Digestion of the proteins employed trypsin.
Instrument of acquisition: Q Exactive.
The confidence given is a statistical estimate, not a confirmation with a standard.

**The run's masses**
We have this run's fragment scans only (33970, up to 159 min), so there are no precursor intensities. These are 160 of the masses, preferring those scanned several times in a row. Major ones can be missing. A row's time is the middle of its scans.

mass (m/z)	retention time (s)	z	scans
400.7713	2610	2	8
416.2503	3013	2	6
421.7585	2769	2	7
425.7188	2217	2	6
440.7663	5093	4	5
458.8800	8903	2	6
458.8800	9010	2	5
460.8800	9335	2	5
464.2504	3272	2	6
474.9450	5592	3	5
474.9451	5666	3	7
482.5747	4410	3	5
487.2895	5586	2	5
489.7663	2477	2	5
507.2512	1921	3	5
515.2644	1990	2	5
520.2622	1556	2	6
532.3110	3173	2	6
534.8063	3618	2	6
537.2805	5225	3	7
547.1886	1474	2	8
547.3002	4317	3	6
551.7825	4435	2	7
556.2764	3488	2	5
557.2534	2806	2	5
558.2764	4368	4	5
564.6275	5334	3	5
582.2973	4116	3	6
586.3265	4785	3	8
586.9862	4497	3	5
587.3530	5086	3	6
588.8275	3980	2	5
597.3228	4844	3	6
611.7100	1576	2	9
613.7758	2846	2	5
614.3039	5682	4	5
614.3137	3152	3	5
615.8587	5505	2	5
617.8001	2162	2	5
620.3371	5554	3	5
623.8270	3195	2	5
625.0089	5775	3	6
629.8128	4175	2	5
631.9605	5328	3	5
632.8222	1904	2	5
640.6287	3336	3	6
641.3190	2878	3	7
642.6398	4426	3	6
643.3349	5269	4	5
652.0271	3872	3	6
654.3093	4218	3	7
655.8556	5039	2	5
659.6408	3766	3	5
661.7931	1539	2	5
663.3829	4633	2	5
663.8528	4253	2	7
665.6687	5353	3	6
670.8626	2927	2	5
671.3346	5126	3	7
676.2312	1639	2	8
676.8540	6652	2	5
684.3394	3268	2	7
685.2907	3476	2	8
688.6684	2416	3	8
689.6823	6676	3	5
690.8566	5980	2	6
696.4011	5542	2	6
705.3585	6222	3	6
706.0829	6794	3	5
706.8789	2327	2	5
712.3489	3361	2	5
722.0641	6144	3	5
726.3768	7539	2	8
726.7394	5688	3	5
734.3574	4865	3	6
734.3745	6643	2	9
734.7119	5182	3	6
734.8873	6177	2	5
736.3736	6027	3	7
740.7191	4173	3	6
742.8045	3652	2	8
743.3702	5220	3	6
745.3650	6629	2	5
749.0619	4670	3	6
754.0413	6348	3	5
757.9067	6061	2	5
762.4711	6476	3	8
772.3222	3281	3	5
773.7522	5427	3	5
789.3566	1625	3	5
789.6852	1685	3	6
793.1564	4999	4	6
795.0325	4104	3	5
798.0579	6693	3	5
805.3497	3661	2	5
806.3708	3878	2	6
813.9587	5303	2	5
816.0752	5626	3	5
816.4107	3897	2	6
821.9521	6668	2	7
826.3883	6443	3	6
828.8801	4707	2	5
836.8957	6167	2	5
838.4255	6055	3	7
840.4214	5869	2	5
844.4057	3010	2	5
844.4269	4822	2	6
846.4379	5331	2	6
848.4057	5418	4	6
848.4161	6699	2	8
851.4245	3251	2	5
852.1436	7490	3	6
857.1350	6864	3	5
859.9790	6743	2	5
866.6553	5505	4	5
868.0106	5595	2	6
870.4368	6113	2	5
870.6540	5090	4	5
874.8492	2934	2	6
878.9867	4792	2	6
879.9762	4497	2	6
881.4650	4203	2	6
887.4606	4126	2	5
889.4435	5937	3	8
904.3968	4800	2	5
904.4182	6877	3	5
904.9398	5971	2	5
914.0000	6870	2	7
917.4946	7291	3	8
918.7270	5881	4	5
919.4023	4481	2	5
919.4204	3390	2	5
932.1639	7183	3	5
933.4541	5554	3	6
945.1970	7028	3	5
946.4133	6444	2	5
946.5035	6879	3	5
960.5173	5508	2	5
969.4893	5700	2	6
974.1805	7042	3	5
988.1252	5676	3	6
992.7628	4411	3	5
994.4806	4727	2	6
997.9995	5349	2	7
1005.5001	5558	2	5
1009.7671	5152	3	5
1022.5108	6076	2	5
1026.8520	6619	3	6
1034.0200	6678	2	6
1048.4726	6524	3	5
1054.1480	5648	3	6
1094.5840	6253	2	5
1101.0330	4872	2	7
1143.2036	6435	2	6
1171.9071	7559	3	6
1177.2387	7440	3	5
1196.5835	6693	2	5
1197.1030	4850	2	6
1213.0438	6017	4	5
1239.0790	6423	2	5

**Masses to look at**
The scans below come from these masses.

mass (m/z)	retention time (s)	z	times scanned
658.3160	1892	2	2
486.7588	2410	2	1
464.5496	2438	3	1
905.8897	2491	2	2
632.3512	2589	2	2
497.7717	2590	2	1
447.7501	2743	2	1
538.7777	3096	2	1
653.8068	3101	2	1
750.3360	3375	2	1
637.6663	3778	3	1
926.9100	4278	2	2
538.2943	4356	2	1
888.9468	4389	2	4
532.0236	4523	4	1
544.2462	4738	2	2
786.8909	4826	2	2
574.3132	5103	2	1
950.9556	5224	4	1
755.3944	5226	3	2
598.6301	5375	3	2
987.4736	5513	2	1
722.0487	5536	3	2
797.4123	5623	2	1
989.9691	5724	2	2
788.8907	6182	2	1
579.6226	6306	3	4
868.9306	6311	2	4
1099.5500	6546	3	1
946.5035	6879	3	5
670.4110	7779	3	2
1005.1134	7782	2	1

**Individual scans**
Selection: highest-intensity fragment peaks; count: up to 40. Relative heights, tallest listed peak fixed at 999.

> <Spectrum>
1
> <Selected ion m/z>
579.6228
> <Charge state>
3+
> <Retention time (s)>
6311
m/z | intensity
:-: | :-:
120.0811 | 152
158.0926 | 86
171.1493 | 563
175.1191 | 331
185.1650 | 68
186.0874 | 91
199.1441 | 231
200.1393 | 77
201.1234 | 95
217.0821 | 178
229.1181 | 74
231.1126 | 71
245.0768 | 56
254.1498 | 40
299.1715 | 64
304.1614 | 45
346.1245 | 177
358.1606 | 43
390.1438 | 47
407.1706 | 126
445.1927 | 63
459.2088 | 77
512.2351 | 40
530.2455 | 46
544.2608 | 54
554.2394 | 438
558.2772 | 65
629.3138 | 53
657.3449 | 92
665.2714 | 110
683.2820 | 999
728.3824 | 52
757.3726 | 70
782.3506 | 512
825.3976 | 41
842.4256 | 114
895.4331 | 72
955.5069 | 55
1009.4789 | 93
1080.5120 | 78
Likeliest peptide: VVTDELANLVEFCER (99%)
Annotated peaks:
immonium F	120.0811
y1-NH3	158.0926
a2	171.1493
y1	175.1191
AN internal	186.0874
b2	199.1441
VT internal	201.1234
TD internal	217.0821
VE internal	229.1181
DE internal	245.0768
LAN internal	299.1715
y2	304.1614
TDE internal	346.1245
DEL internal	358.1606
y3-NH3	390.1438
y3	407.1706
VTDE internal	445.1927
TDEL internal	459.2088
b5	544.2608
y4	554.2394
b6	657.3449
y5-H2O	665.2714
y5	683.2820
b7	728.3824
y6	782.3506
b8-NH3	825.3976
b8	842.4256
y7	895.4331
b9	955.5069
y8	1009.4789
y9	1080.5120

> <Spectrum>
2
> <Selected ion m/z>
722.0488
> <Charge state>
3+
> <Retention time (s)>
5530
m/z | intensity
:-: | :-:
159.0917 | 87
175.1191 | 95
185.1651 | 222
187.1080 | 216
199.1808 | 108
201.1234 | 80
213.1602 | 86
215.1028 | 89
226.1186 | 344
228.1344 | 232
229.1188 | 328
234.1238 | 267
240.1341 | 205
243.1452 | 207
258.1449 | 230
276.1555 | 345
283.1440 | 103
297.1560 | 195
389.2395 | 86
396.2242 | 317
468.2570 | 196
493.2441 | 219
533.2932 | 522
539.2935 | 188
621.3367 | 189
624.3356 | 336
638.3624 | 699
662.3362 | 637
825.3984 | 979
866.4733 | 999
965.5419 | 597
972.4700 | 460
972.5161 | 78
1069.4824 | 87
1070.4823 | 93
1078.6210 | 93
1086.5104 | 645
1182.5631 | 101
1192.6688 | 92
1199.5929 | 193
Likeliest peptide: KNPQAVLDVLNFYEGSIEK (99%)
Annotated peaks:
VL-CO internal	185.1651
DV-CO internal	187.1080
SI internal	201.1234
VL internal	213.1602
DV internal	215.1028
b2-NH3	226.1186
LN internal	228.1344
LD internal	229.1188
b2	243.1452
y2-H2O	258.1449
y2	276.1555
PQA internal	297.1560
y3	389.2395
PQAV internal	396.2242
b4	468.2570
y5	533.2932
b5	539.2935
b6-NH3	621.3367
PQAVLD internal	624.3356
b6	638.3624
y6	662.3362
y7	825.3984
b8	866.4733
b9	965.5419
y8	972.4700
y9-NH3	1069.4824
y9-NH3 M+1	1070.4823
b10	1078.6210
y9	1086.5104
y10-NH3	1182.5631
b11	1192.6688
y10	1199.5929

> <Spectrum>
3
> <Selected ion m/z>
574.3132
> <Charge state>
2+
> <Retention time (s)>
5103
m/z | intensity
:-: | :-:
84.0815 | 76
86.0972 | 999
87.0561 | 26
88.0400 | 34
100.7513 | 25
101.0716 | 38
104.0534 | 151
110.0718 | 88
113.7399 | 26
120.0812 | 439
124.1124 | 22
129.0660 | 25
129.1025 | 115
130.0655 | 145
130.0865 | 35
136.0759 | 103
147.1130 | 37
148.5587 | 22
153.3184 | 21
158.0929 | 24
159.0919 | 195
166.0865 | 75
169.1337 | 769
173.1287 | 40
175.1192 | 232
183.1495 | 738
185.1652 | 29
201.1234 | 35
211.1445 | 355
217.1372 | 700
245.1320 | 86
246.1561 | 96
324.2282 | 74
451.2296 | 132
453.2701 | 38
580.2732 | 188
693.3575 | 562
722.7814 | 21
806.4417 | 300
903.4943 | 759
Likeliest peptide: IMPLLEFER (99%)
Annotated peaks:
immonium L/I	86.0972
immonium M	104.0534
immonium F	120.0812
y1-NH3	158.0929
y1	175.1192
PL-CO internal	183.1495
PL internal	211.1445
a2	217.1372
b2	245.1320
PLL internal	324.2282
y3	451.2296
PLLE internal	453.2701
y4	580.2732
y5	693.3575
y6	806.4417
y7	903.4943

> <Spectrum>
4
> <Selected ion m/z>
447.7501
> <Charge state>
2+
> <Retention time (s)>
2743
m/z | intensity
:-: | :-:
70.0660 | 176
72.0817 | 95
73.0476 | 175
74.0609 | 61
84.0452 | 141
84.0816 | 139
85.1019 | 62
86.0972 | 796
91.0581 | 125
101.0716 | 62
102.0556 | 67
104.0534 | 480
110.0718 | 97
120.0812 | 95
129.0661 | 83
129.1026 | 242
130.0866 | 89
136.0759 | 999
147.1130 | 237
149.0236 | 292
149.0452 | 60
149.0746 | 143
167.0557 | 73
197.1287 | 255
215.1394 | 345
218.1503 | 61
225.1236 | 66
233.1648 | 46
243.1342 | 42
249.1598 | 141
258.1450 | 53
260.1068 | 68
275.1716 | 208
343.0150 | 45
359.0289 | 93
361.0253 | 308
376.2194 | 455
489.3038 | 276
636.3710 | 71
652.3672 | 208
Likeliest peptide: ELYLTGAK (99%)
Annotated peaks:
immonium T	74.0609
immonium E-H2O	84.0452
immonium K-NH3	84.0816
immonium L/I	86.0972
GA-CO internal	101.0716
a1	102.0556
GA internal	129.0661
y1-H2O	129.1026
y1-NH3	130.0866
immonium Y	136.0759
y1	147.1130
a2	215.1394
y2	218.1503
b2-H2O	225.1236
b2	243.1342
y3-NH3	258.1450
y3	275.1716
y4	376.2194
y5	489.3038
y6	652.3672

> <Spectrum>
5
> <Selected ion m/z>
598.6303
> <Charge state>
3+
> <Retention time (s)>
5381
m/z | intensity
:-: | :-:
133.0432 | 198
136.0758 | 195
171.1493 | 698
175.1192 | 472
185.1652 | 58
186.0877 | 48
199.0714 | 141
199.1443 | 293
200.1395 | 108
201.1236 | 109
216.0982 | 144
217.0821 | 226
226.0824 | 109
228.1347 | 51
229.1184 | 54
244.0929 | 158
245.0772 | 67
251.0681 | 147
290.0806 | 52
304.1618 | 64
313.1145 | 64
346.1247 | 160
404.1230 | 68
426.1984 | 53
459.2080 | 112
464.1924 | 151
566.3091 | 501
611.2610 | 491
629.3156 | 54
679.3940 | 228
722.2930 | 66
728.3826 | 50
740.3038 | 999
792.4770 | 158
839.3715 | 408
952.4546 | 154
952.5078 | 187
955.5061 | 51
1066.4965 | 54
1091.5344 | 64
Against scan 1, this peptide measures about 57.02 Da heavier. The peaks in common include that scan's b2, b7, b9, y1 and y2. Shifted by that mass: that scan's y3 to 464.1924, y4 to 611.2610, y5 to 740.3038, y6 to 839.3715, y7 to 952.4546.
Likeliest peptide: VVTDELANLVEFC[+57.0215]ER (99%)
Annotated peaks:
immonium C(cam)	133.0432
a2	171.1493
y1	175.1192
AN internal	186.0877
TD-H2O internal	199.0714
b2	199.1443
NL-CO internal	200.1395
VT internal	201.1236
TD internal	217.0821
NL internal	228.1347
VE internal	229.1184
DE internal	245.0772
C[+57.0215]E internal	290.0806
y2	304.1618
TDE internal	346.1247
TDEL internal	459.2080
y3	464.1924
y4	611.2610
y5-H2O	722.2930
b7	728.3826
y5	740.3038
y6	839.3715
y7	952.4546
b9	955.5061
y8	1066.4965

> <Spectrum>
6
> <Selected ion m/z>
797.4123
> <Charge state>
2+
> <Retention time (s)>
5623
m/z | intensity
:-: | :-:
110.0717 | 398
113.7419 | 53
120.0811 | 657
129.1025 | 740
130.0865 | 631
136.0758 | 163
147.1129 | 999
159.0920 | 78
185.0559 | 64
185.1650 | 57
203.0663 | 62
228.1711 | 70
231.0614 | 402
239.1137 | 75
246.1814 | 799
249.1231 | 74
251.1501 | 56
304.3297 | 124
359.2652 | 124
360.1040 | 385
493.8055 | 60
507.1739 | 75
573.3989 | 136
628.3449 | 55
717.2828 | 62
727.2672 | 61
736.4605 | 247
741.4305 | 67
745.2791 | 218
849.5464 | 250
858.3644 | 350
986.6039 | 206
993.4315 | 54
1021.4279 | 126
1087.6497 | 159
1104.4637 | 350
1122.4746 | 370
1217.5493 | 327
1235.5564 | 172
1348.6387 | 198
Likeliest peptide: DDEFTHLYTLIVK (99%)
Annotated peaks:
immonium H	110.0717
immonium F	120.0811
y1-H2O	129.1025
y1-NH3	130.0865
immonium Y	136.0758
y1	147.1129
a2	203.0663
y2-H2O	228.1711
b2	231.0614
TH internal	239.1137
y2	246.1814
FT internal	249.1231
HL internal	251.1501
y3	359.2652
b3	360.1040
y8^2	493.8055
b4	507.1739
y5	573.3989
a6	717.2828
b6-H2O	727.2672
y6	736.4605
b6	745.2791
y7	849.5464
b7	858.3644
y8	986.6039
a8	993.4315
b8	1021.4279
y9	1087.6497
b9-H2O	1104.4637
b9	1122.4746
b10-H2O	1217.5493
b10	1235.5564
b11	1348.6387

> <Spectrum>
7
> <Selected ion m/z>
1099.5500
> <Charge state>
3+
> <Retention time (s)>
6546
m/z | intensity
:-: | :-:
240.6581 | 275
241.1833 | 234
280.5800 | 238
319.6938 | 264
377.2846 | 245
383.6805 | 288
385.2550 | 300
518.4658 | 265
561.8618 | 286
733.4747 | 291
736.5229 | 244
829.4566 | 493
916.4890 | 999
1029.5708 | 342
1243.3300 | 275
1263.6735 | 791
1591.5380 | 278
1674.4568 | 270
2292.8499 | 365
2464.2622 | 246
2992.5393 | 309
Likeliest peptide: EAC[+57.0215]AEATRPLMNSVESLTAYALSPEFAPLR at M+2 (60%); something unlisted (40%)
Annotated peaks:
y3	385.2550
y7	829.4566
y8	916.4890
y9	1029.5708
y11	1263.6735

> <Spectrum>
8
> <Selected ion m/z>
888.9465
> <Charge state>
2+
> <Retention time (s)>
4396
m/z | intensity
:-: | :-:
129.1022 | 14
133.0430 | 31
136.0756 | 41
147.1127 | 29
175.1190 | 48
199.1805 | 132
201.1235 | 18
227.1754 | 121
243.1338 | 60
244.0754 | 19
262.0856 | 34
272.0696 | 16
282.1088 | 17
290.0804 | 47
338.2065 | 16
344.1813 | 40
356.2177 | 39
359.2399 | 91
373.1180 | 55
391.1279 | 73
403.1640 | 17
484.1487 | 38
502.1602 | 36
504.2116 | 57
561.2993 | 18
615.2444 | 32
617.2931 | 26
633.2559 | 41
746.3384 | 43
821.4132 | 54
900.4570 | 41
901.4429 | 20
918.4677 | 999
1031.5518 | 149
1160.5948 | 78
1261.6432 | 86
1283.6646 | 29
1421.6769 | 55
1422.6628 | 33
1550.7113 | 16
Likeliest peptide: no peptide assigned

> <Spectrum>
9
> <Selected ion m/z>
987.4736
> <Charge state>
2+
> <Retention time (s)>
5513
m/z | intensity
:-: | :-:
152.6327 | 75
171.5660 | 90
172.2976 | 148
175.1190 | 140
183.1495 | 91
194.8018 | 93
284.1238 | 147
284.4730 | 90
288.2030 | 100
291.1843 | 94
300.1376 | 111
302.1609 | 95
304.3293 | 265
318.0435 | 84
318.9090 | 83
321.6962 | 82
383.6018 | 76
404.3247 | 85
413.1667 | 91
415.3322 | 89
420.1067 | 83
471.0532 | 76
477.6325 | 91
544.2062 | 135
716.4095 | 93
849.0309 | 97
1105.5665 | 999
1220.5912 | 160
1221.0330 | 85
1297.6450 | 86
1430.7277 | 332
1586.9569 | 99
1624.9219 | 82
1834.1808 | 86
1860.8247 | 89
Likeliest peptide: MPADEPIDPEYIEWIR (90%)
Annotated peaks:
y1	175.1190
PAD internal	284.1238
y2	288.2030
b3	300.1376
PADE internal	413.1667
b5	544.2062
y5	716.4095
y8	1105.5665
y9	1220.5912
y11	1430.7277

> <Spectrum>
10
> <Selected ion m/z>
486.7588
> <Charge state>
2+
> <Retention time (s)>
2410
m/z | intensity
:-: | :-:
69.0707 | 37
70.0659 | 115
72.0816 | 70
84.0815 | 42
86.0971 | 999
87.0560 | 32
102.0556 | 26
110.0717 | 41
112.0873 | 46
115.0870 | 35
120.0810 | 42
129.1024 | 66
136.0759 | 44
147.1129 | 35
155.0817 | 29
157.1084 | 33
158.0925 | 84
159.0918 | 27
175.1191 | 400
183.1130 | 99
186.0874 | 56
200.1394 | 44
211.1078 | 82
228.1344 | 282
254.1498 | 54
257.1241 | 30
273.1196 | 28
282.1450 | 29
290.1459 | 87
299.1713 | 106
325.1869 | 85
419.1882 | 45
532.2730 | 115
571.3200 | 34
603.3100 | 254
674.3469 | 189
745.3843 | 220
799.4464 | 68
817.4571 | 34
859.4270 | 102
Likeliest peptide: INAAAIEDR (99%)
Annotated peaks:
immonium L/I	86.0971
immonium N	87.0560
immonium E	102.0556
immonium R-NH3	112.0873
y1-H2O	157.1084
y1-NH3	158.0925
y1	175.1191
NA internal	186.0874
a2	200.1394
b2-NH3	211.1078
b2	228.1344
NAA internal	257.1241
y2-NH3	273.1196
b3-NH3	282.1450
y2	290.1459
b3	299.1713
y3	419.1882
y4	532.2730
y5	603.3100
y6	674.3469
y7	745.3843
y8	859.4270

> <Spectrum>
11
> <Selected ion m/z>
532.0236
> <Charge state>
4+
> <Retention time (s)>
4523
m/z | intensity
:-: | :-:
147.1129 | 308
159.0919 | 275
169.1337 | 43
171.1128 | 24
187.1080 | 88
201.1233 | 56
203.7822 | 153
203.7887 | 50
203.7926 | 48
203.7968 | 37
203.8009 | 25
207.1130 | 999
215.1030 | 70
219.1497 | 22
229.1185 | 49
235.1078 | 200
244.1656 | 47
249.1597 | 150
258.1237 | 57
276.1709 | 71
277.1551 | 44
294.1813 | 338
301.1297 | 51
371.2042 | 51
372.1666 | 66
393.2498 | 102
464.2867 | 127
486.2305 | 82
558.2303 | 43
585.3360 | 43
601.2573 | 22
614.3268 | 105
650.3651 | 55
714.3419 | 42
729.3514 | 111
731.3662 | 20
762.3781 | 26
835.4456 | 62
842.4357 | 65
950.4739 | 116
Likeliest peptide: AYLDVRDDKVDANWAVFK (90%)
Annotated peaks:
y1	147.1129
immonium W	159.0919
AV internal	171.1128
DV-CO internal	187.1080
LD-CO internal	201.1233
a2	207.1130
DV internal	215.1030
LD internal	229.1185
b2	235.1078
WA internal	258.1237
y2-H2O	276.1709
y2-NH3	277.1551
y2	294.1813
NW internal	301.1297
DVR internal	371.2042
ANW internal	372.1666
y3	393.2498
y4	464.2867
DVRD internal	486.2305
y5	650.3651
b13-H2O^2	729.3514
y7	835.4456
y8	950.4739

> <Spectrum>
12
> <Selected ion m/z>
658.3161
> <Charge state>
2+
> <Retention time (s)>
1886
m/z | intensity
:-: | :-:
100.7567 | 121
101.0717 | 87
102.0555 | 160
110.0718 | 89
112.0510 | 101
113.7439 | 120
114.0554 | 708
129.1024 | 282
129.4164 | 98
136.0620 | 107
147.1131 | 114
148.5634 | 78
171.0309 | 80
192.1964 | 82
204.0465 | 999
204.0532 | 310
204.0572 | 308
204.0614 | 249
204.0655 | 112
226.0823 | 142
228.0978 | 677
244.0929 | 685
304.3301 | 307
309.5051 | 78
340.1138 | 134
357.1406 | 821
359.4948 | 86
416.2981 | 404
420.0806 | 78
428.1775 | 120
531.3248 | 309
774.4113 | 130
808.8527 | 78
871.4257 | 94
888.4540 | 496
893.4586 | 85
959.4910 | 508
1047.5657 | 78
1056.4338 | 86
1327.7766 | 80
Likeliest peptide: [+42.0106]-ANEANQDDRLK (99%)
Annotated peaks:
immonium Q	101.0717
immonium E	102.0555
b1	114.0554
y1-H2O	129.1024
y1	147.1131
NE-H2O internal	226.0823
b2	228.0978
NE internal	244.0929
b3-NH3	340.1138
b3	357.1406
y3	416.2981
b4	428.1775
y4	531.3248
y6	774.4113
y7-NH3	871.4257
y7	888.4540
y8	959.4910
b9	1056.4338

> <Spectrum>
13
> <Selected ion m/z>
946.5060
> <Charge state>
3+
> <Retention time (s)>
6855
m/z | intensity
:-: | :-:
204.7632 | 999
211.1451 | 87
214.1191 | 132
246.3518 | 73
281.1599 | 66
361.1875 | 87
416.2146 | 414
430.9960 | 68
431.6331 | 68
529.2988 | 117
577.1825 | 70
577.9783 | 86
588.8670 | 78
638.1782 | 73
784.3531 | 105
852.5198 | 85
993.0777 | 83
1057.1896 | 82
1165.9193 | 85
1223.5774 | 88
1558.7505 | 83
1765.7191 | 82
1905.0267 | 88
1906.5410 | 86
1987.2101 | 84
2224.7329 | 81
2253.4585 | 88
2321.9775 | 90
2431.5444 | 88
Likeliest peptide: unidentified

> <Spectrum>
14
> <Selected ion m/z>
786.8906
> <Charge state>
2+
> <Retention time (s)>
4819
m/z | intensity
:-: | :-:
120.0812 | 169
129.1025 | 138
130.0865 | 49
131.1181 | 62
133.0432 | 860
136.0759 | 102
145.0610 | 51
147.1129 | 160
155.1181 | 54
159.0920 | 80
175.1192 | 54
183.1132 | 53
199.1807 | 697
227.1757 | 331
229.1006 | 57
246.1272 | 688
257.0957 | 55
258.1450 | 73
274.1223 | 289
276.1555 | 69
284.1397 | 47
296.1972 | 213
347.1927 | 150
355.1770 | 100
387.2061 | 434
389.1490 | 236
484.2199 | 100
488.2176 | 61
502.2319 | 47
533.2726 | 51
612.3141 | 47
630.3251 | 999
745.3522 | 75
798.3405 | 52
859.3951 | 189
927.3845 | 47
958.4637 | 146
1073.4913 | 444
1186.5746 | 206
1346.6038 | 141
Likeliest peptide: unassigned

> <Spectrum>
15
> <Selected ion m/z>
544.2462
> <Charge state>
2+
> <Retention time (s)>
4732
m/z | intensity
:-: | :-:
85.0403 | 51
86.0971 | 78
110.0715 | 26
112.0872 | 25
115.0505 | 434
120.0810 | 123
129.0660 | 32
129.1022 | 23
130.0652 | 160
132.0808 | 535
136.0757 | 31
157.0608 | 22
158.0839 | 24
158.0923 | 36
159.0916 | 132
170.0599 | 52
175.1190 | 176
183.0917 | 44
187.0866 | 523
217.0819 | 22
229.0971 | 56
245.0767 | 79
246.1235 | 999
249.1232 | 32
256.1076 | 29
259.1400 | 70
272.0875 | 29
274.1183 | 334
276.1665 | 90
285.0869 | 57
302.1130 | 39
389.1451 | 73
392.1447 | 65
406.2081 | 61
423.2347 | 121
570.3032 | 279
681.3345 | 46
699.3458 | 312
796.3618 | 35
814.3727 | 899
Likeliest peptide: unknown

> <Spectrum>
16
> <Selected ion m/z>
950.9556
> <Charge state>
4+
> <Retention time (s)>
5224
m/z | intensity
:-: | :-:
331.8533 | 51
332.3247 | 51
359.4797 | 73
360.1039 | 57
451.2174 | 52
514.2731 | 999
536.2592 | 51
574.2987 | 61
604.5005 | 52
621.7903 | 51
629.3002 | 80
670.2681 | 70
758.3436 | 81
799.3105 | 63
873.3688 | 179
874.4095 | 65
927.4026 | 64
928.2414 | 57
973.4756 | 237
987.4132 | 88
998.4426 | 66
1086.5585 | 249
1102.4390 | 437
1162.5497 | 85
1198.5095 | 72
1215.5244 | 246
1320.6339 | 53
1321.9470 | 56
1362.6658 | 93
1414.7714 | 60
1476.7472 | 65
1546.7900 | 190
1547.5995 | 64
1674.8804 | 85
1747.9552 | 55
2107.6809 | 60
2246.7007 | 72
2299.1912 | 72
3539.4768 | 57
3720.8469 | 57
Likeliest peptide: IRDMETGAVLFEIAKPDNIDDEIIDNDEDPNAGR (90%)
Annotated peaks:
DDE internal	360.1039
y5	514.2731
y6	629.3002
PDNIDD internal	670.2681
y7	758.3436
y8	873.3688
b8	874.4095
b9	973.4756
y9	987.4132
b10	1086.5585
y10	1102.4390
y11	1215.5244
b12	1362.6658
b14	1546.7900
b15	1674.8804

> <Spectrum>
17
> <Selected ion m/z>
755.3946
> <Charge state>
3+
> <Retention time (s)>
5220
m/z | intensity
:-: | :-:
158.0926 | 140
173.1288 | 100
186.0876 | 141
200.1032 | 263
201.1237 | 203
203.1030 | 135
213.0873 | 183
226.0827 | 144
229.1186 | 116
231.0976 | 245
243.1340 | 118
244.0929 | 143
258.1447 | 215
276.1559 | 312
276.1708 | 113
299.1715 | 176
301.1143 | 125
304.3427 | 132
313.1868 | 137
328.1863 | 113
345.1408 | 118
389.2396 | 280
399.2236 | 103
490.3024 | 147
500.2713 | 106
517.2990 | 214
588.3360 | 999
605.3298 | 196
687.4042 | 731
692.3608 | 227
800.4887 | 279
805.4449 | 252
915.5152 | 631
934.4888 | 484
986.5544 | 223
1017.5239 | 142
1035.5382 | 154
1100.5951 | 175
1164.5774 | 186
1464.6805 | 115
Likeliest peptide: KFTIDSLETENADLVAQIEK (99%)
Annotated peaks:
NA-CO internal	158.0926
SL-CO internal	173.1288
NA internal	186.0876
AQ internal	200.1032
SL internal	201.1237
ET-CO internal	203.1030
ET-H2O internal	213.0873
EN-H2O internal	226.0827
ID internal	229.1186
ET internal	231.0976
LE internal	243.1340
EN internal	244.0929
y2-H2O	258.1447
y2	276.1559
b2	276.1708
VAQ internal	299.1715
NAD internal	301.1143
AQI internal	313.1868
DLV internal	328.1863
TEN internal	345.1408
y3	389.2396
ADLV internal	399.2236
b4	490.3024
y4-NH3	500.2713
y4	517.2990
y5	588.3360
b5	605.3298
y6	687.4042
b6	692.3608
y7	800.4887
b7	805.4449
y8	915.5152
b8	934.4888
y9	986.5544
b9-H2O	1017.5239
b9	1035.5382
y10	1100.5951
b10	1164.5774
b13	1464.6805

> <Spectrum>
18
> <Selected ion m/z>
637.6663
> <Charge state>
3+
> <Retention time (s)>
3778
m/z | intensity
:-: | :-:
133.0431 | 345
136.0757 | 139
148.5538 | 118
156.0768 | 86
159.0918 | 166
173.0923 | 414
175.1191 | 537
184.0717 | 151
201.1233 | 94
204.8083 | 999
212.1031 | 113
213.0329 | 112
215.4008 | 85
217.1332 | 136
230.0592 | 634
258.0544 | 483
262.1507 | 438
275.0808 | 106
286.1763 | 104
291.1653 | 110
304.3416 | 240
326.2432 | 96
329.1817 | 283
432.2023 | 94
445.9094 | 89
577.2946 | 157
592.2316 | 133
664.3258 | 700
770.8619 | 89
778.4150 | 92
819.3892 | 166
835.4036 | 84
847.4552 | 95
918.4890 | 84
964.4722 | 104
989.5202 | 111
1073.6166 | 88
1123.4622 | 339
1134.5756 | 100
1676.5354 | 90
Likeliest peptide: AKEPPPNLTDAISTVDSR (90%)
Annotated peaks:
y1	175.1191
y2	262.1507
b3	329.1817
y5	577.2946
y6	664.3258
b11	1134.5756

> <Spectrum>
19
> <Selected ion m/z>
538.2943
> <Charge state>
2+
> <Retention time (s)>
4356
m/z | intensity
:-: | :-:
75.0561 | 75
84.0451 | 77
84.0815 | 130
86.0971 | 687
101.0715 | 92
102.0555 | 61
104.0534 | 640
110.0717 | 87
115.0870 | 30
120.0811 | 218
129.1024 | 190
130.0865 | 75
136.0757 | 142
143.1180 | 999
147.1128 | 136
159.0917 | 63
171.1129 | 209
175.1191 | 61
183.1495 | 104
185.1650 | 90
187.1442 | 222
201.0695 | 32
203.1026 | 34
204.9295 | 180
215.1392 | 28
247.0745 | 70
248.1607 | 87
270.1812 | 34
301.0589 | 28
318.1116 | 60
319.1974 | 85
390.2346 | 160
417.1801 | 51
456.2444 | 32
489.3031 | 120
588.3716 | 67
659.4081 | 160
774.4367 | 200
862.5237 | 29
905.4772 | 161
Likeliest peptide: GIMDAVVAATK (99%)
Annotated peaks:
immonium K-NH3	84.0815
immonium L/I	86.0971
immonium M	104.0534
y1-H2O	129.1024
y1-NH3	130.0865
a2	143.1180
y1	147.1128
b2	171.1129
MD internal	247.0745
y2	248.1607
AVV internal	270.1812
MDA internal	318.1116
y3	319.1974
y4	390.2346
b4	417.1801
y5	489.3031
y6	588.3716
y7	659.4081
y8	774.4367
y9	905.4772

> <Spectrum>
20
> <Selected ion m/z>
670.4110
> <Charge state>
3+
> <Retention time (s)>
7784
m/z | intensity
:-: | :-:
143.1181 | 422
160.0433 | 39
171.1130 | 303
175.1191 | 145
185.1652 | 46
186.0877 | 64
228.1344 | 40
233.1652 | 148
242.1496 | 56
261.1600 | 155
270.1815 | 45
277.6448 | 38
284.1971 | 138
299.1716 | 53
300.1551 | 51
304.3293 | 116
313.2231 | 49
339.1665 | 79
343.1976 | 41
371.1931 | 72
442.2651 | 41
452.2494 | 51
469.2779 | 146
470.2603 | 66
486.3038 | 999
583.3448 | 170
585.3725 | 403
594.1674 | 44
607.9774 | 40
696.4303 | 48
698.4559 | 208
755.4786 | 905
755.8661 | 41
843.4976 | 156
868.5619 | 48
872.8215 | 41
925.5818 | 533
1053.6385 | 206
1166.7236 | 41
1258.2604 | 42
Likeliest peptide: VAEGLILFIQGLGLVPTLR (99%)
Annotated peaks:
a2	143.1181
b2	171.1130
y1	175.1191
QG internal	186.0877
GLG internal	228.1344
LF-CO internal	233.1652
IQ internal	242.1496
LF internal	261.1600
GLV internal	270.1815
GLI internal	284.1971
IQG internal	299.1716
b3	300.1551
b4-H2O	339.1665
AEGL internal	371.1931
a5	442.2651
b5-H2O	452.2494
y4-NH3	469.2779
b5	470.2603
y4	486.3038
b6	583.3448
y5	585.3725
b7	696.4303
y6	698.4559
y7	755.4786
b8	843.4976
y8	868.5619
y9	925.5818
y10	1053.6385
y11	1166.7236

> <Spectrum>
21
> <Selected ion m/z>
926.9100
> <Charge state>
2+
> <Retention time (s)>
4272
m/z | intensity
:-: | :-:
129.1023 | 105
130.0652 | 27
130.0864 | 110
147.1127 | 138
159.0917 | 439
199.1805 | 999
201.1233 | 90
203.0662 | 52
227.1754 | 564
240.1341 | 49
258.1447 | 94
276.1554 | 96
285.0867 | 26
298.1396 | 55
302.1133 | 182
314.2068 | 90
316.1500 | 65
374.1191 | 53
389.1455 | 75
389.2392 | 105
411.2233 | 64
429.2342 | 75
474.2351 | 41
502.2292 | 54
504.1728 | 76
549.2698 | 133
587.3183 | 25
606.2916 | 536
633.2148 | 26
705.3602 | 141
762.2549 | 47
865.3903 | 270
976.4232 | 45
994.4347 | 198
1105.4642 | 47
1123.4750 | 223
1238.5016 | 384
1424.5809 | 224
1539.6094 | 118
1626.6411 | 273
Likeliest peptide: ILSDWDEEC[+57.0215]VGC[+57.0215]LEK (99%)
Annotated peaks:
y1-H2O	129.1023
y1-NH3	130.0864
y1	147.1127
immonium W	159.0917
a2	199.1805
LS internal	201.1233
SD internal	203.0662
b2	227.1754
y2-H2O	258.1447
y2	276.1554
LSD-H2O internal	298.1396
DW internal	302.1133
b3	314.2068
LSD internal	316.1500
DEE internal	374.1191
SDW internal	389.1455
y3	389.2392
b4-H2O	411.2233
b4	429.2342
LSDW internal	502.2292
SDWD internal	504.1728
y4	549.2698
y5	606.2916
y6	705.3602
y7	865.3903
y8-H2O	976.4232
y8	994.4347
y9-H2O	1105.4642
y9	1123.4750
y10	1238.5016
y11	1424.5809
y12	1539.6094
y13	1626.6411

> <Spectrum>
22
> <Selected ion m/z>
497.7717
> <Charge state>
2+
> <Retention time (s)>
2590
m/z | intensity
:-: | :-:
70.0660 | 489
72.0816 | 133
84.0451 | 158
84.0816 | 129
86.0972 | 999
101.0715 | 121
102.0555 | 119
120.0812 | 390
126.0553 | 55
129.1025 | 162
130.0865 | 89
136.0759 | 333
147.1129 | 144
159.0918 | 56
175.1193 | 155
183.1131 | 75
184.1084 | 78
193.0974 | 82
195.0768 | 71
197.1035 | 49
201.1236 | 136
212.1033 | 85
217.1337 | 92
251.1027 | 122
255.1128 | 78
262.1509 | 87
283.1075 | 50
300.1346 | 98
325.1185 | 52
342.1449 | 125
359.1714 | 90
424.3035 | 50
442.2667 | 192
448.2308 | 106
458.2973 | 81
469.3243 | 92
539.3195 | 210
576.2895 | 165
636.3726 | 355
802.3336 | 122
Likeliest peptide: NPFPPPPTK (95%)
Annotated peaks:
immonium P	70.0660
immonium K-NH3	84.0816
immonium F	120.0812
y1-H2O	129.1025
y1-NH3	130.0865
y1	147.1129
a2	184.1084
b2-NH3	195.0768
b2	212.1033
b3-NH3	342.1449
b3	359.1714
y4	442.2667
y5	539.3195
y6	636.3726

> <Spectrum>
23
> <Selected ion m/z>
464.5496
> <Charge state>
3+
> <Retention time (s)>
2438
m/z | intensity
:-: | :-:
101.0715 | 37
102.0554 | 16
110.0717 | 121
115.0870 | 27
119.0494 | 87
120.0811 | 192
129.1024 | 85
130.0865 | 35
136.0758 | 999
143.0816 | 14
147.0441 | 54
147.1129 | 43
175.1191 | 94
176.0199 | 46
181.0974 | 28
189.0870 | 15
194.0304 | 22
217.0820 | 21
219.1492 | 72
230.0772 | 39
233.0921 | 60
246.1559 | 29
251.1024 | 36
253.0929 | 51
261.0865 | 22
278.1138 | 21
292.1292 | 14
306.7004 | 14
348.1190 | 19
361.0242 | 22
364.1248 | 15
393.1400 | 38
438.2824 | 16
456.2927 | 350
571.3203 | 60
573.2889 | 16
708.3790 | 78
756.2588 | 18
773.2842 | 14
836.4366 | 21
Likeliest peptide: YNDYQHDPLAR (99%)
Annotated peaks:
immonium Q	101.0715
immonium H	110.0717
immonium Y	136.0758
y1	175.1191
ND internal	230.0772
y2	246.1559
HD internal	253.0929
b2-NH3	261.0865
b2	278.1138
YQ internal	292.1292
b3	393.1400
y4-H2O	438.2824
y4	456.2927
y5	571.3203
y6	708.3790
y7	836.4366

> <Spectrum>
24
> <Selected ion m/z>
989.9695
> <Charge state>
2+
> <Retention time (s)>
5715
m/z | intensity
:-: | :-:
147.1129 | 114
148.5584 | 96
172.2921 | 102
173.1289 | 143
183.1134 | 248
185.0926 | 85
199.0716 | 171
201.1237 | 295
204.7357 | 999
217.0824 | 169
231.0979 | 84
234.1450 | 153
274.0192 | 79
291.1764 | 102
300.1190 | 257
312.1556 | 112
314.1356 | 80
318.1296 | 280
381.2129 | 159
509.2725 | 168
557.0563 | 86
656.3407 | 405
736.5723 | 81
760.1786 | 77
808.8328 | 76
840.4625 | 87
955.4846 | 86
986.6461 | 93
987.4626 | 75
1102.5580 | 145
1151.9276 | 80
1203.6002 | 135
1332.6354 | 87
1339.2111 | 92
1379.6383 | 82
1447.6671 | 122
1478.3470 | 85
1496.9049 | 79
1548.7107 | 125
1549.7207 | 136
Likeliest peptide: ISETTDETFDALFQFSK (99%)
Annotated peaks:
y1	147.1129
a2	173.1289
b2-H2O	183.1134
SE-H2O internal	199.0716
b2	201.1237
SE internal	217.0824
ET internal	231.0979
y2	234.1450
SET-H2O internal	300.1190
b3-H2O	312.1556
SET internal	318.1296
y3	381.2129
y4	509.2725
y5	656.3407
y7	840.4625
y8	955.4846
y9	1102.5580
y10	1203.6002
y12	1447.6671
y13	1548.7107
y13 M+1	1549.7207

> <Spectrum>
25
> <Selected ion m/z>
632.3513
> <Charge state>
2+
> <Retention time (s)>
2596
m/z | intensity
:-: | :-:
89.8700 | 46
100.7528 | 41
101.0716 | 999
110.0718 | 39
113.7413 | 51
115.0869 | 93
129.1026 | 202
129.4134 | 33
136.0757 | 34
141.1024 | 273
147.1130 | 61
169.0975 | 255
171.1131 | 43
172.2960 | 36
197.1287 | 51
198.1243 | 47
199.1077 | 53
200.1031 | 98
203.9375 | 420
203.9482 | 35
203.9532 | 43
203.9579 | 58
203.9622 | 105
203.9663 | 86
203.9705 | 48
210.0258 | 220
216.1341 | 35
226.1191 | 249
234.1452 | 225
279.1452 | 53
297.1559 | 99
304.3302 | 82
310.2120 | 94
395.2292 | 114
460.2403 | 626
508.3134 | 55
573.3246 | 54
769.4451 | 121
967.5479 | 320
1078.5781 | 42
Likeliest peptide: APQPTPVIPESK (99%)
Annotated peaks:
immonium Q	101.0716
y1-H2O	129.1026
a2	141.1024
y1	147.1130
b2	169.0975
y2-H2O	216.1341
y2	234.1452
b3-H2O	279.1452
b3	297.1559
PVI internal	310.2120
PTPV internal	395.2292
y4	460.2403
PTPVI internal	508.3134
y5	573.3246
y7	769.4451
y9	967.5479
y10-NH3	1078.5781

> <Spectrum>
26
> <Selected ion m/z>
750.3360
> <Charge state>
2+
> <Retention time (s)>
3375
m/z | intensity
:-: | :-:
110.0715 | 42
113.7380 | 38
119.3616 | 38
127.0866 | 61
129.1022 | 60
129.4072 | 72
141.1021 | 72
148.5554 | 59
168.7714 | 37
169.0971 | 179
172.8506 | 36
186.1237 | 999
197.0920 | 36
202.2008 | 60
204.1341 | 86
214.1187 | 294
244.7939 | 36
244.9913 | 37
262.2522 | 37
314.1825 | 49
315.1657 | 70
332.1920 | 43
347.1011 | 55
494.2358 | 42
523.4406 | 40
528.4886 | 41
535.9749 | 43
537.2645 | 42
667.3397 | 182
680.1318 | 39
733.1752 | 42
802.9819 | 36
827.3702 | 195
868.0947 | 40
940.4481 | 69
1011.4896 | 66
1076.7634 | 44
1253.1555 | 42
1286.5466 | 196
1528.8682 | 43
Likeliest peptide: NVDC[+57.0215]ALC[+57.0215]STFQGK (99%)
Annotated peaks:
y1-H2O	129.1022
a2	186.1237
b2-NH3	197.0920
y2	204.1341
b2	214.1187
y3-H2O	314.1825
y3-NH3	315.1657
y3	332.1920
DC[+57.0215]A internal	347.1011
y6	667.3397
y7	827.3702
y8	940.4481
y9	1011.4896
y11	1286.5466

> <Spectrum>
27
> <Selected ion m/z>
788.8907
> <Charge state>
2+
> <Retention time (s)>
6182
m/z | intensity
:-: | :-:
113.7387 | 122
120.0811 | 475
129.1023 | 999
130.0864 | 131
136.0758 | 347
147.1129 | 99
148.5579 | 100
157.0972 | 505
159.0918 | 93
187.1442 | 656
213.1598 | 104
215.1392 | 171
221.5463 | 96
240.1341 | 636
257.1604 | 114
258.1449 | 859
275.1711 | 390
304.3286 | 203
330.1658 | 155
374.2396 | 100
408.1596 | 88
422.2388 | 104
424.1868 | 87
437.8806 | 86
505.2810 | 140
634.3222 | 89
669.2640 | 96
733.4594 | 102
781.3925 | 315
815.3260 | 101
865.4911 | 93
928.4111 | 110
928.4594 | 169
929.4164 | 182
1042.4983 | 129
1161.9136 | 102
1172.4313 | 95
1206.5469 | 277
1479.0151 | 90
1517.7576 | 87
Likeliest peptide: GVTLDYFFEMVQK (99%)
Annotated peaks:
immonium F	120.0811
a2	129.1023
y1-NH3	130.0864
immonium Y	136.0758
y1	147.1129
b2	157.0972
TL-CO internal	187.1442
TL internal	215.1392
b3-H2O	240.1341
y2-H2O	257.1604
b3	258.1449
y2	275.1711
TLD internal	330.1658
y3	374.2396
FEM internal	408.1596
FFE internal	424.1868
y4	505.2810
y5	634.3222
y6	781.3925
y7	928.4594
y9	1206.5469

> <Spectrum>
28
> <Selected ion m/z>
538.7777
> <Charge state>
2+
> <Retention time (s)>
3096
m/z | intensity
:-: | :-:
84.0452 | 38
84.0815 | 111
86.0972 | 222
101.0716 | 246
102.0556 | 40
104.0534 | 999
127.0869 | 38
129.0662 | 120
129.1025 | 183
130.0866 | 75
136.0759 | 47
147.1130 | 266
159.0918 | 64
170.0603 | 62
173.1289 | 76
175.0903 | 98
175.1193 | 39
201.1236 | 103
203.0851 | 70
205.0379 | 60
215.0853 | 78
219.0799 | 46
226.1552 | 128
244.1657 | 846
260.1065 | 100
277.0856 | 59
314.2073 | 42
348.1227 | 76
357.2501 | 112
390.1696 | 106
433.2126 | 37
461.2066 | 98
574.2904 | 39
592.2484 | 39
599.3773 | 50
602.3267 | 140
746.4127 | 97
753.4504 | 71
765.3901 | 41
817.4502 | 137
Likeliest peptide: GAMAM[+15.9949]EIIPK (99%)
Annotated peaks:
immonium E-H2O	84.0452
immonium K-NH3	84.0815
immonium L/I	86.0972
a2	101.0716
immonium E	102.0556
immonium M	104.0534
b2	129.0662
y1-H2O	129.1025
y1-NH3	130.0866
y1	147.1130
AM-CO internal	175.0903
AM internal	203.0851
AM[+15.9949] internal	219.0799
y2-H2O	226.1552
y2	244.1657
b3	260.1065
M[+15.9949]E internal	277.0856
AM[+15.9949]E internal	348.1227
y3	357.2501
M[+15.9949]EI internal	390.1696
AM[+15.9949]EI internal	461.2066
y5	599.3773
y6	746.4127
y7-CH4SO	753.4504
y7	817.4502

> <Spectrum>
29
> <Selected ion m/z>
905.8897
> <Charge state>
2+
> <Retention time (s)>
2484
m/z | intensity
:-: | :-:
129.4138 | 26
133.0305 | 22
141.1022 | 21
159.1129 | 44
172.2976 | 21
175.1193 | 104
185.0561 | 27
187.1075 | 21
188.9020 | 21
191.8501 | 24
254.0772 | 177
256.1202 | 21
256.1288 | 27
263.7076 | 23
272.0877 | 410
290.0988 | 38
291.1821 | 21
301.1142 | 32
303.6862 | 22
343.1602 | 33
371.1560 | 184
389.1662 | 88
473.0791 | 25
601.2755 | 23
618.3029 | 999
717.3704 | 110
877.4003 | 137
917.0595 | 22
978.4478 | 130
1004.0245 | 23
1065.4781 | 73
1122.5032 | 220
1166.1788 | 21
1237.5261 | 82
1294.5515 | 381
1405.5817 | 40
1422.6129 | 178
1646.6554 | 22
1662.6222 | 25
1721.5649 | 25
Likeliest peptide: DSSVQGDGSTC[+57.0215]VPSC[+57.0215]VR (99%)
Annotated peaks:
SV-CO internal	159.1129
y1	175.1193
b2-H2O	185.0561
SV internal	187.1075
b3-H2O	272.0877
b3	290.0988
QGD internal	301.1142
b4-H2O	371.1560
b4	389.1662
y5-NH3	601.2755
y5	618.3029
y6	717.3704
y7	877.4003
y8	978.4478
y9	1065.4781
y10	1122.5032
y11	1237.5261
y12	1294.5515
y13-NH3	1405.5817
y13	1422.6129

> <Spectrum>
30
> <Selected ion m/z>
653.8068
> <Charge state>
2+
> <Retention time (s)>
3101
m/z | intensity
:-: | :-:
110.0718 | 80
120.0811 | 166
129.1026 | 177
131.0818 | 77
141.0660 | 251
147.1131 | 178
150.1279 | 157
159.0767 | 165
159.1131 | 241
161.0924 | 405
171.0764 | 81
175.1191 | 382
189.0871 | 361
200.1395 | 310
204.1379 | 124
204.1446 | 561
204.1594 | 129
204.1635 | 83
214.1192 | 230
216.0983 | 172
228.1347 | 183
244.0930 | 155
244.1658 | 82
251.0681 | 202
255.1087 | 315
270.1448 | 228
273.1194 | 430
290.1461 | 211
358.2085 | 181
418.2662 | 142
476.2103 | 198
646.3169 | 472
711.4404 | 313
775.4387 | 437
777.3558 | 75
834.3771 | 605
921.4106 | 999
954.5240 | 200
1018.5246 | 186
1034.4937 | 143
Likeliest peptide: GTNLSGMGLGEDR (99%)
Annotated peaks:
a2	131.0818
b2-H2O	141.0660
b2	159.0767
y1	175.1191
NL-CO internal	200.1395
TN internal	216.0983
NL internal	228.1347
b3-H2O	255.1087
b3	273.1194
y2	290.1461
y4	476.2103
y6	646.3169
y7	777.3558
y8	834.3771
y9	921.4106
y10	1034.4937

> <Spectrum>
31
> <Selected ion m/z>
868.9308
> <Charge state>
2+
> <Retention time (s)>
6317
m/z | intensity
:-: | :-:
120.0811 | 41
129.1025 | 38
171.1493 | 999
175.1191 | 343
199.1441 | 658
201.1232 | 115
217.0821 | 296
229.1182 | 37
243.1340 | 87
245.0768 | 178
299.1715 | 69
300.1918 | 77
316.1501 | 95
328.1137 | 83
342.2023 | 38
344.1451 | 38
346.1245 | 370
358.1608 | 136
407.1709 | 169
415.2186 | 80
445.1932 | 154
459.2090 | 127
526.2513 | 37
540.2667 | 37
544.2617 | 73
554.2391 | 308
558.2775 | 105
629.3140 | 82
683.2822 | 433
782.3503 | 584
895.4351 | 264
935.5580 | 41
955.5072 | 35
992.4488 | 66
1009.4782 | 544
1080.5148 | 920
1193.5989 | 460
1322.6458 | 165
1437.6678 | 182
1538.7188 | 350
Same neutral mass as scan 1, at another charge and at about the same time. Shared peaks include scan 1's y1, y3, y4, y5, y6, y7, y8 and y9.
Likeliest peptide: VVTDELANLVEFCER (99%)
Annotated peaks:
immonium F	120.0811
a2	171.1493
y1	175.1191
b2	199.1441
VT internal	201.1232
TD internal	217.0821
VE internal	229.1182
EL internal	243.1340
DE internal	245.0768
LAN internal	299.1715
b3	300.1918
VTD internal	316.1501
TDE-H2O internal	328.1137
LVE internal	342.2023
TDE internal	346.1245
DEL internal	358.1608
y3	407.1709
b4	415.2186
VTDE internal	445.1932
TDEL internal	459.2090
b5-H2O	526.2513
b5	544.2617
y4	554.2391
y5	683.2822
y6	782.3503
y7	895.4351
b9	955.5072
y8-NH3	992.4488
y8	1009.4782
y9	1080.5148
y10	1193.5989
y11	1322.6458
y12	1437.6678
y13	1538.7188

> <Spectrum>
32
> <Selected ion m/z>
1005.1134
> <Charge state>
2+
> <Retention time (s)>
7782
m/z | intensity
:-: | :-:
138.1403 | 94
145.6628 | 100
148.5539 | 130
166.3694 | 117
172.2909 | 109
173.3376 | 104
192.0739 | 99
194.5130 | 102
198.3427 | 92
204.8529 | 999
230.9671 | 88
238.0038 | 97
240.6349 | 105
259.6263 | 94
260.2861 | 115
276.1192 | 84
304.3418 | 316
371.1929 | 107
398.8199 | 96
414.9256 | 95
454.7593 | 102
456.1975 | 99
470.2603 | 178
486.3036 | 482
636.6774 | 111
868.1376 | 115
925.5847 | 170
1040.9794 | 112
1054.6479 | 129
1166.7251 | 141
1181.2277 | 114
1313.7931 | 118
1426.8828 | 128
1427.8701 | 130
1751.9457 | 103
The same neutral mass as scan 20, in a different charge state and at about the same time. The peaks in common include that scan's b5, y4, y9 and y11.
Likeliest peptide: VAEGLILFIQGLGLVPTLR (90%)
Annotated peaks:
AEGL internal	371.1929
b5	470.2603
y4	486.3036
y9	925.5847
y11	1166.7251
y12	1313.7931
y13	1426.8828

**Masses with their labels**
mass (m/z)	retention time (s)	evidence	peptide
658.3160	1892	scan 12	[+42.0106]-ANEANQDDRLK
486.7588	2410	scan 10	INAAAIEDR
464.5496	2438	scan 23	YNDYQHDPLAR
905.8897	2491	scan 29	DSSVQGDGSTC[+57.0215]VPSC[+57.0215]VR
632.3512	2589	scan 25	APQPTPVIPESK
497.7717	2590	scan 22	NPFPPPPTK
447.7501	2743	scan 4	ELYLTGAK
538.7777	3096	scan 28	GAMAM[+15.9949]EIIPK
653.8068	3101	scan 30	GTNLSGMGLGEDR
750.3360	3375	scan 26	NVDC[+57.0215]ALC[+57.0215]STFQGK
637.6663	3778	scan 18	AKEPPPNLTDAISTVDSR
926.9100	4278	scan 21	ILSDWDEEC[+57.0215]VGC[+57.0215]LEK
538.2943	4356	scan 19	GIMDAVVAATK
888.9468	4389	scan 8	unlabelled
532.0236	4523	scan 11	AYLDVRDDKVDANWAVFK
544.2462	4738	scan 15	unlabelled
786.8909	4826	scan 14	unlabelled
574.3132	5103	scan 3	IMPLLEFER
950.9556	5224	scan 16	IRDMETGAVLFEIAKPDNIDDEIIDNDEDPNAGR
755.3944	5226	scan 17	KFTIDSLETENADLVAQIEK
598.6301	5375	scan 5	VVTDELANLVEFC[+57.0215]ER
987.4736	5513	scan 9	MPADEPIDPEYIEWIR
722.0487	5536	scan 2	KNPQAVLDVLNFYEGSIEK
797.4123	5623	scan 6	DDEFTHLYTLIVK
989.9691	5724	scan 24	ISETTDETFDALFQFSK
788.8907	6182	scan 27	GVTLDYFFEMVQK
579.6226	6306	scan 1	VVTDELANLVEFCER
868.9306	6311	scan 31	VVTDELANLVEFCER
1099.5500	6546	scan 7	EAC[+57.0215]AEATRPLMNSVESLTAYALSPEFAPLR at M+2 (uncertain)
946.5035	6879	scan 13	unlabelled
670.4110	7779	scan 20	VAEGLILFIQGLGLVPTLR
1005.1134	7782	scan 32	VAEGLILFIQGLGLVPTLR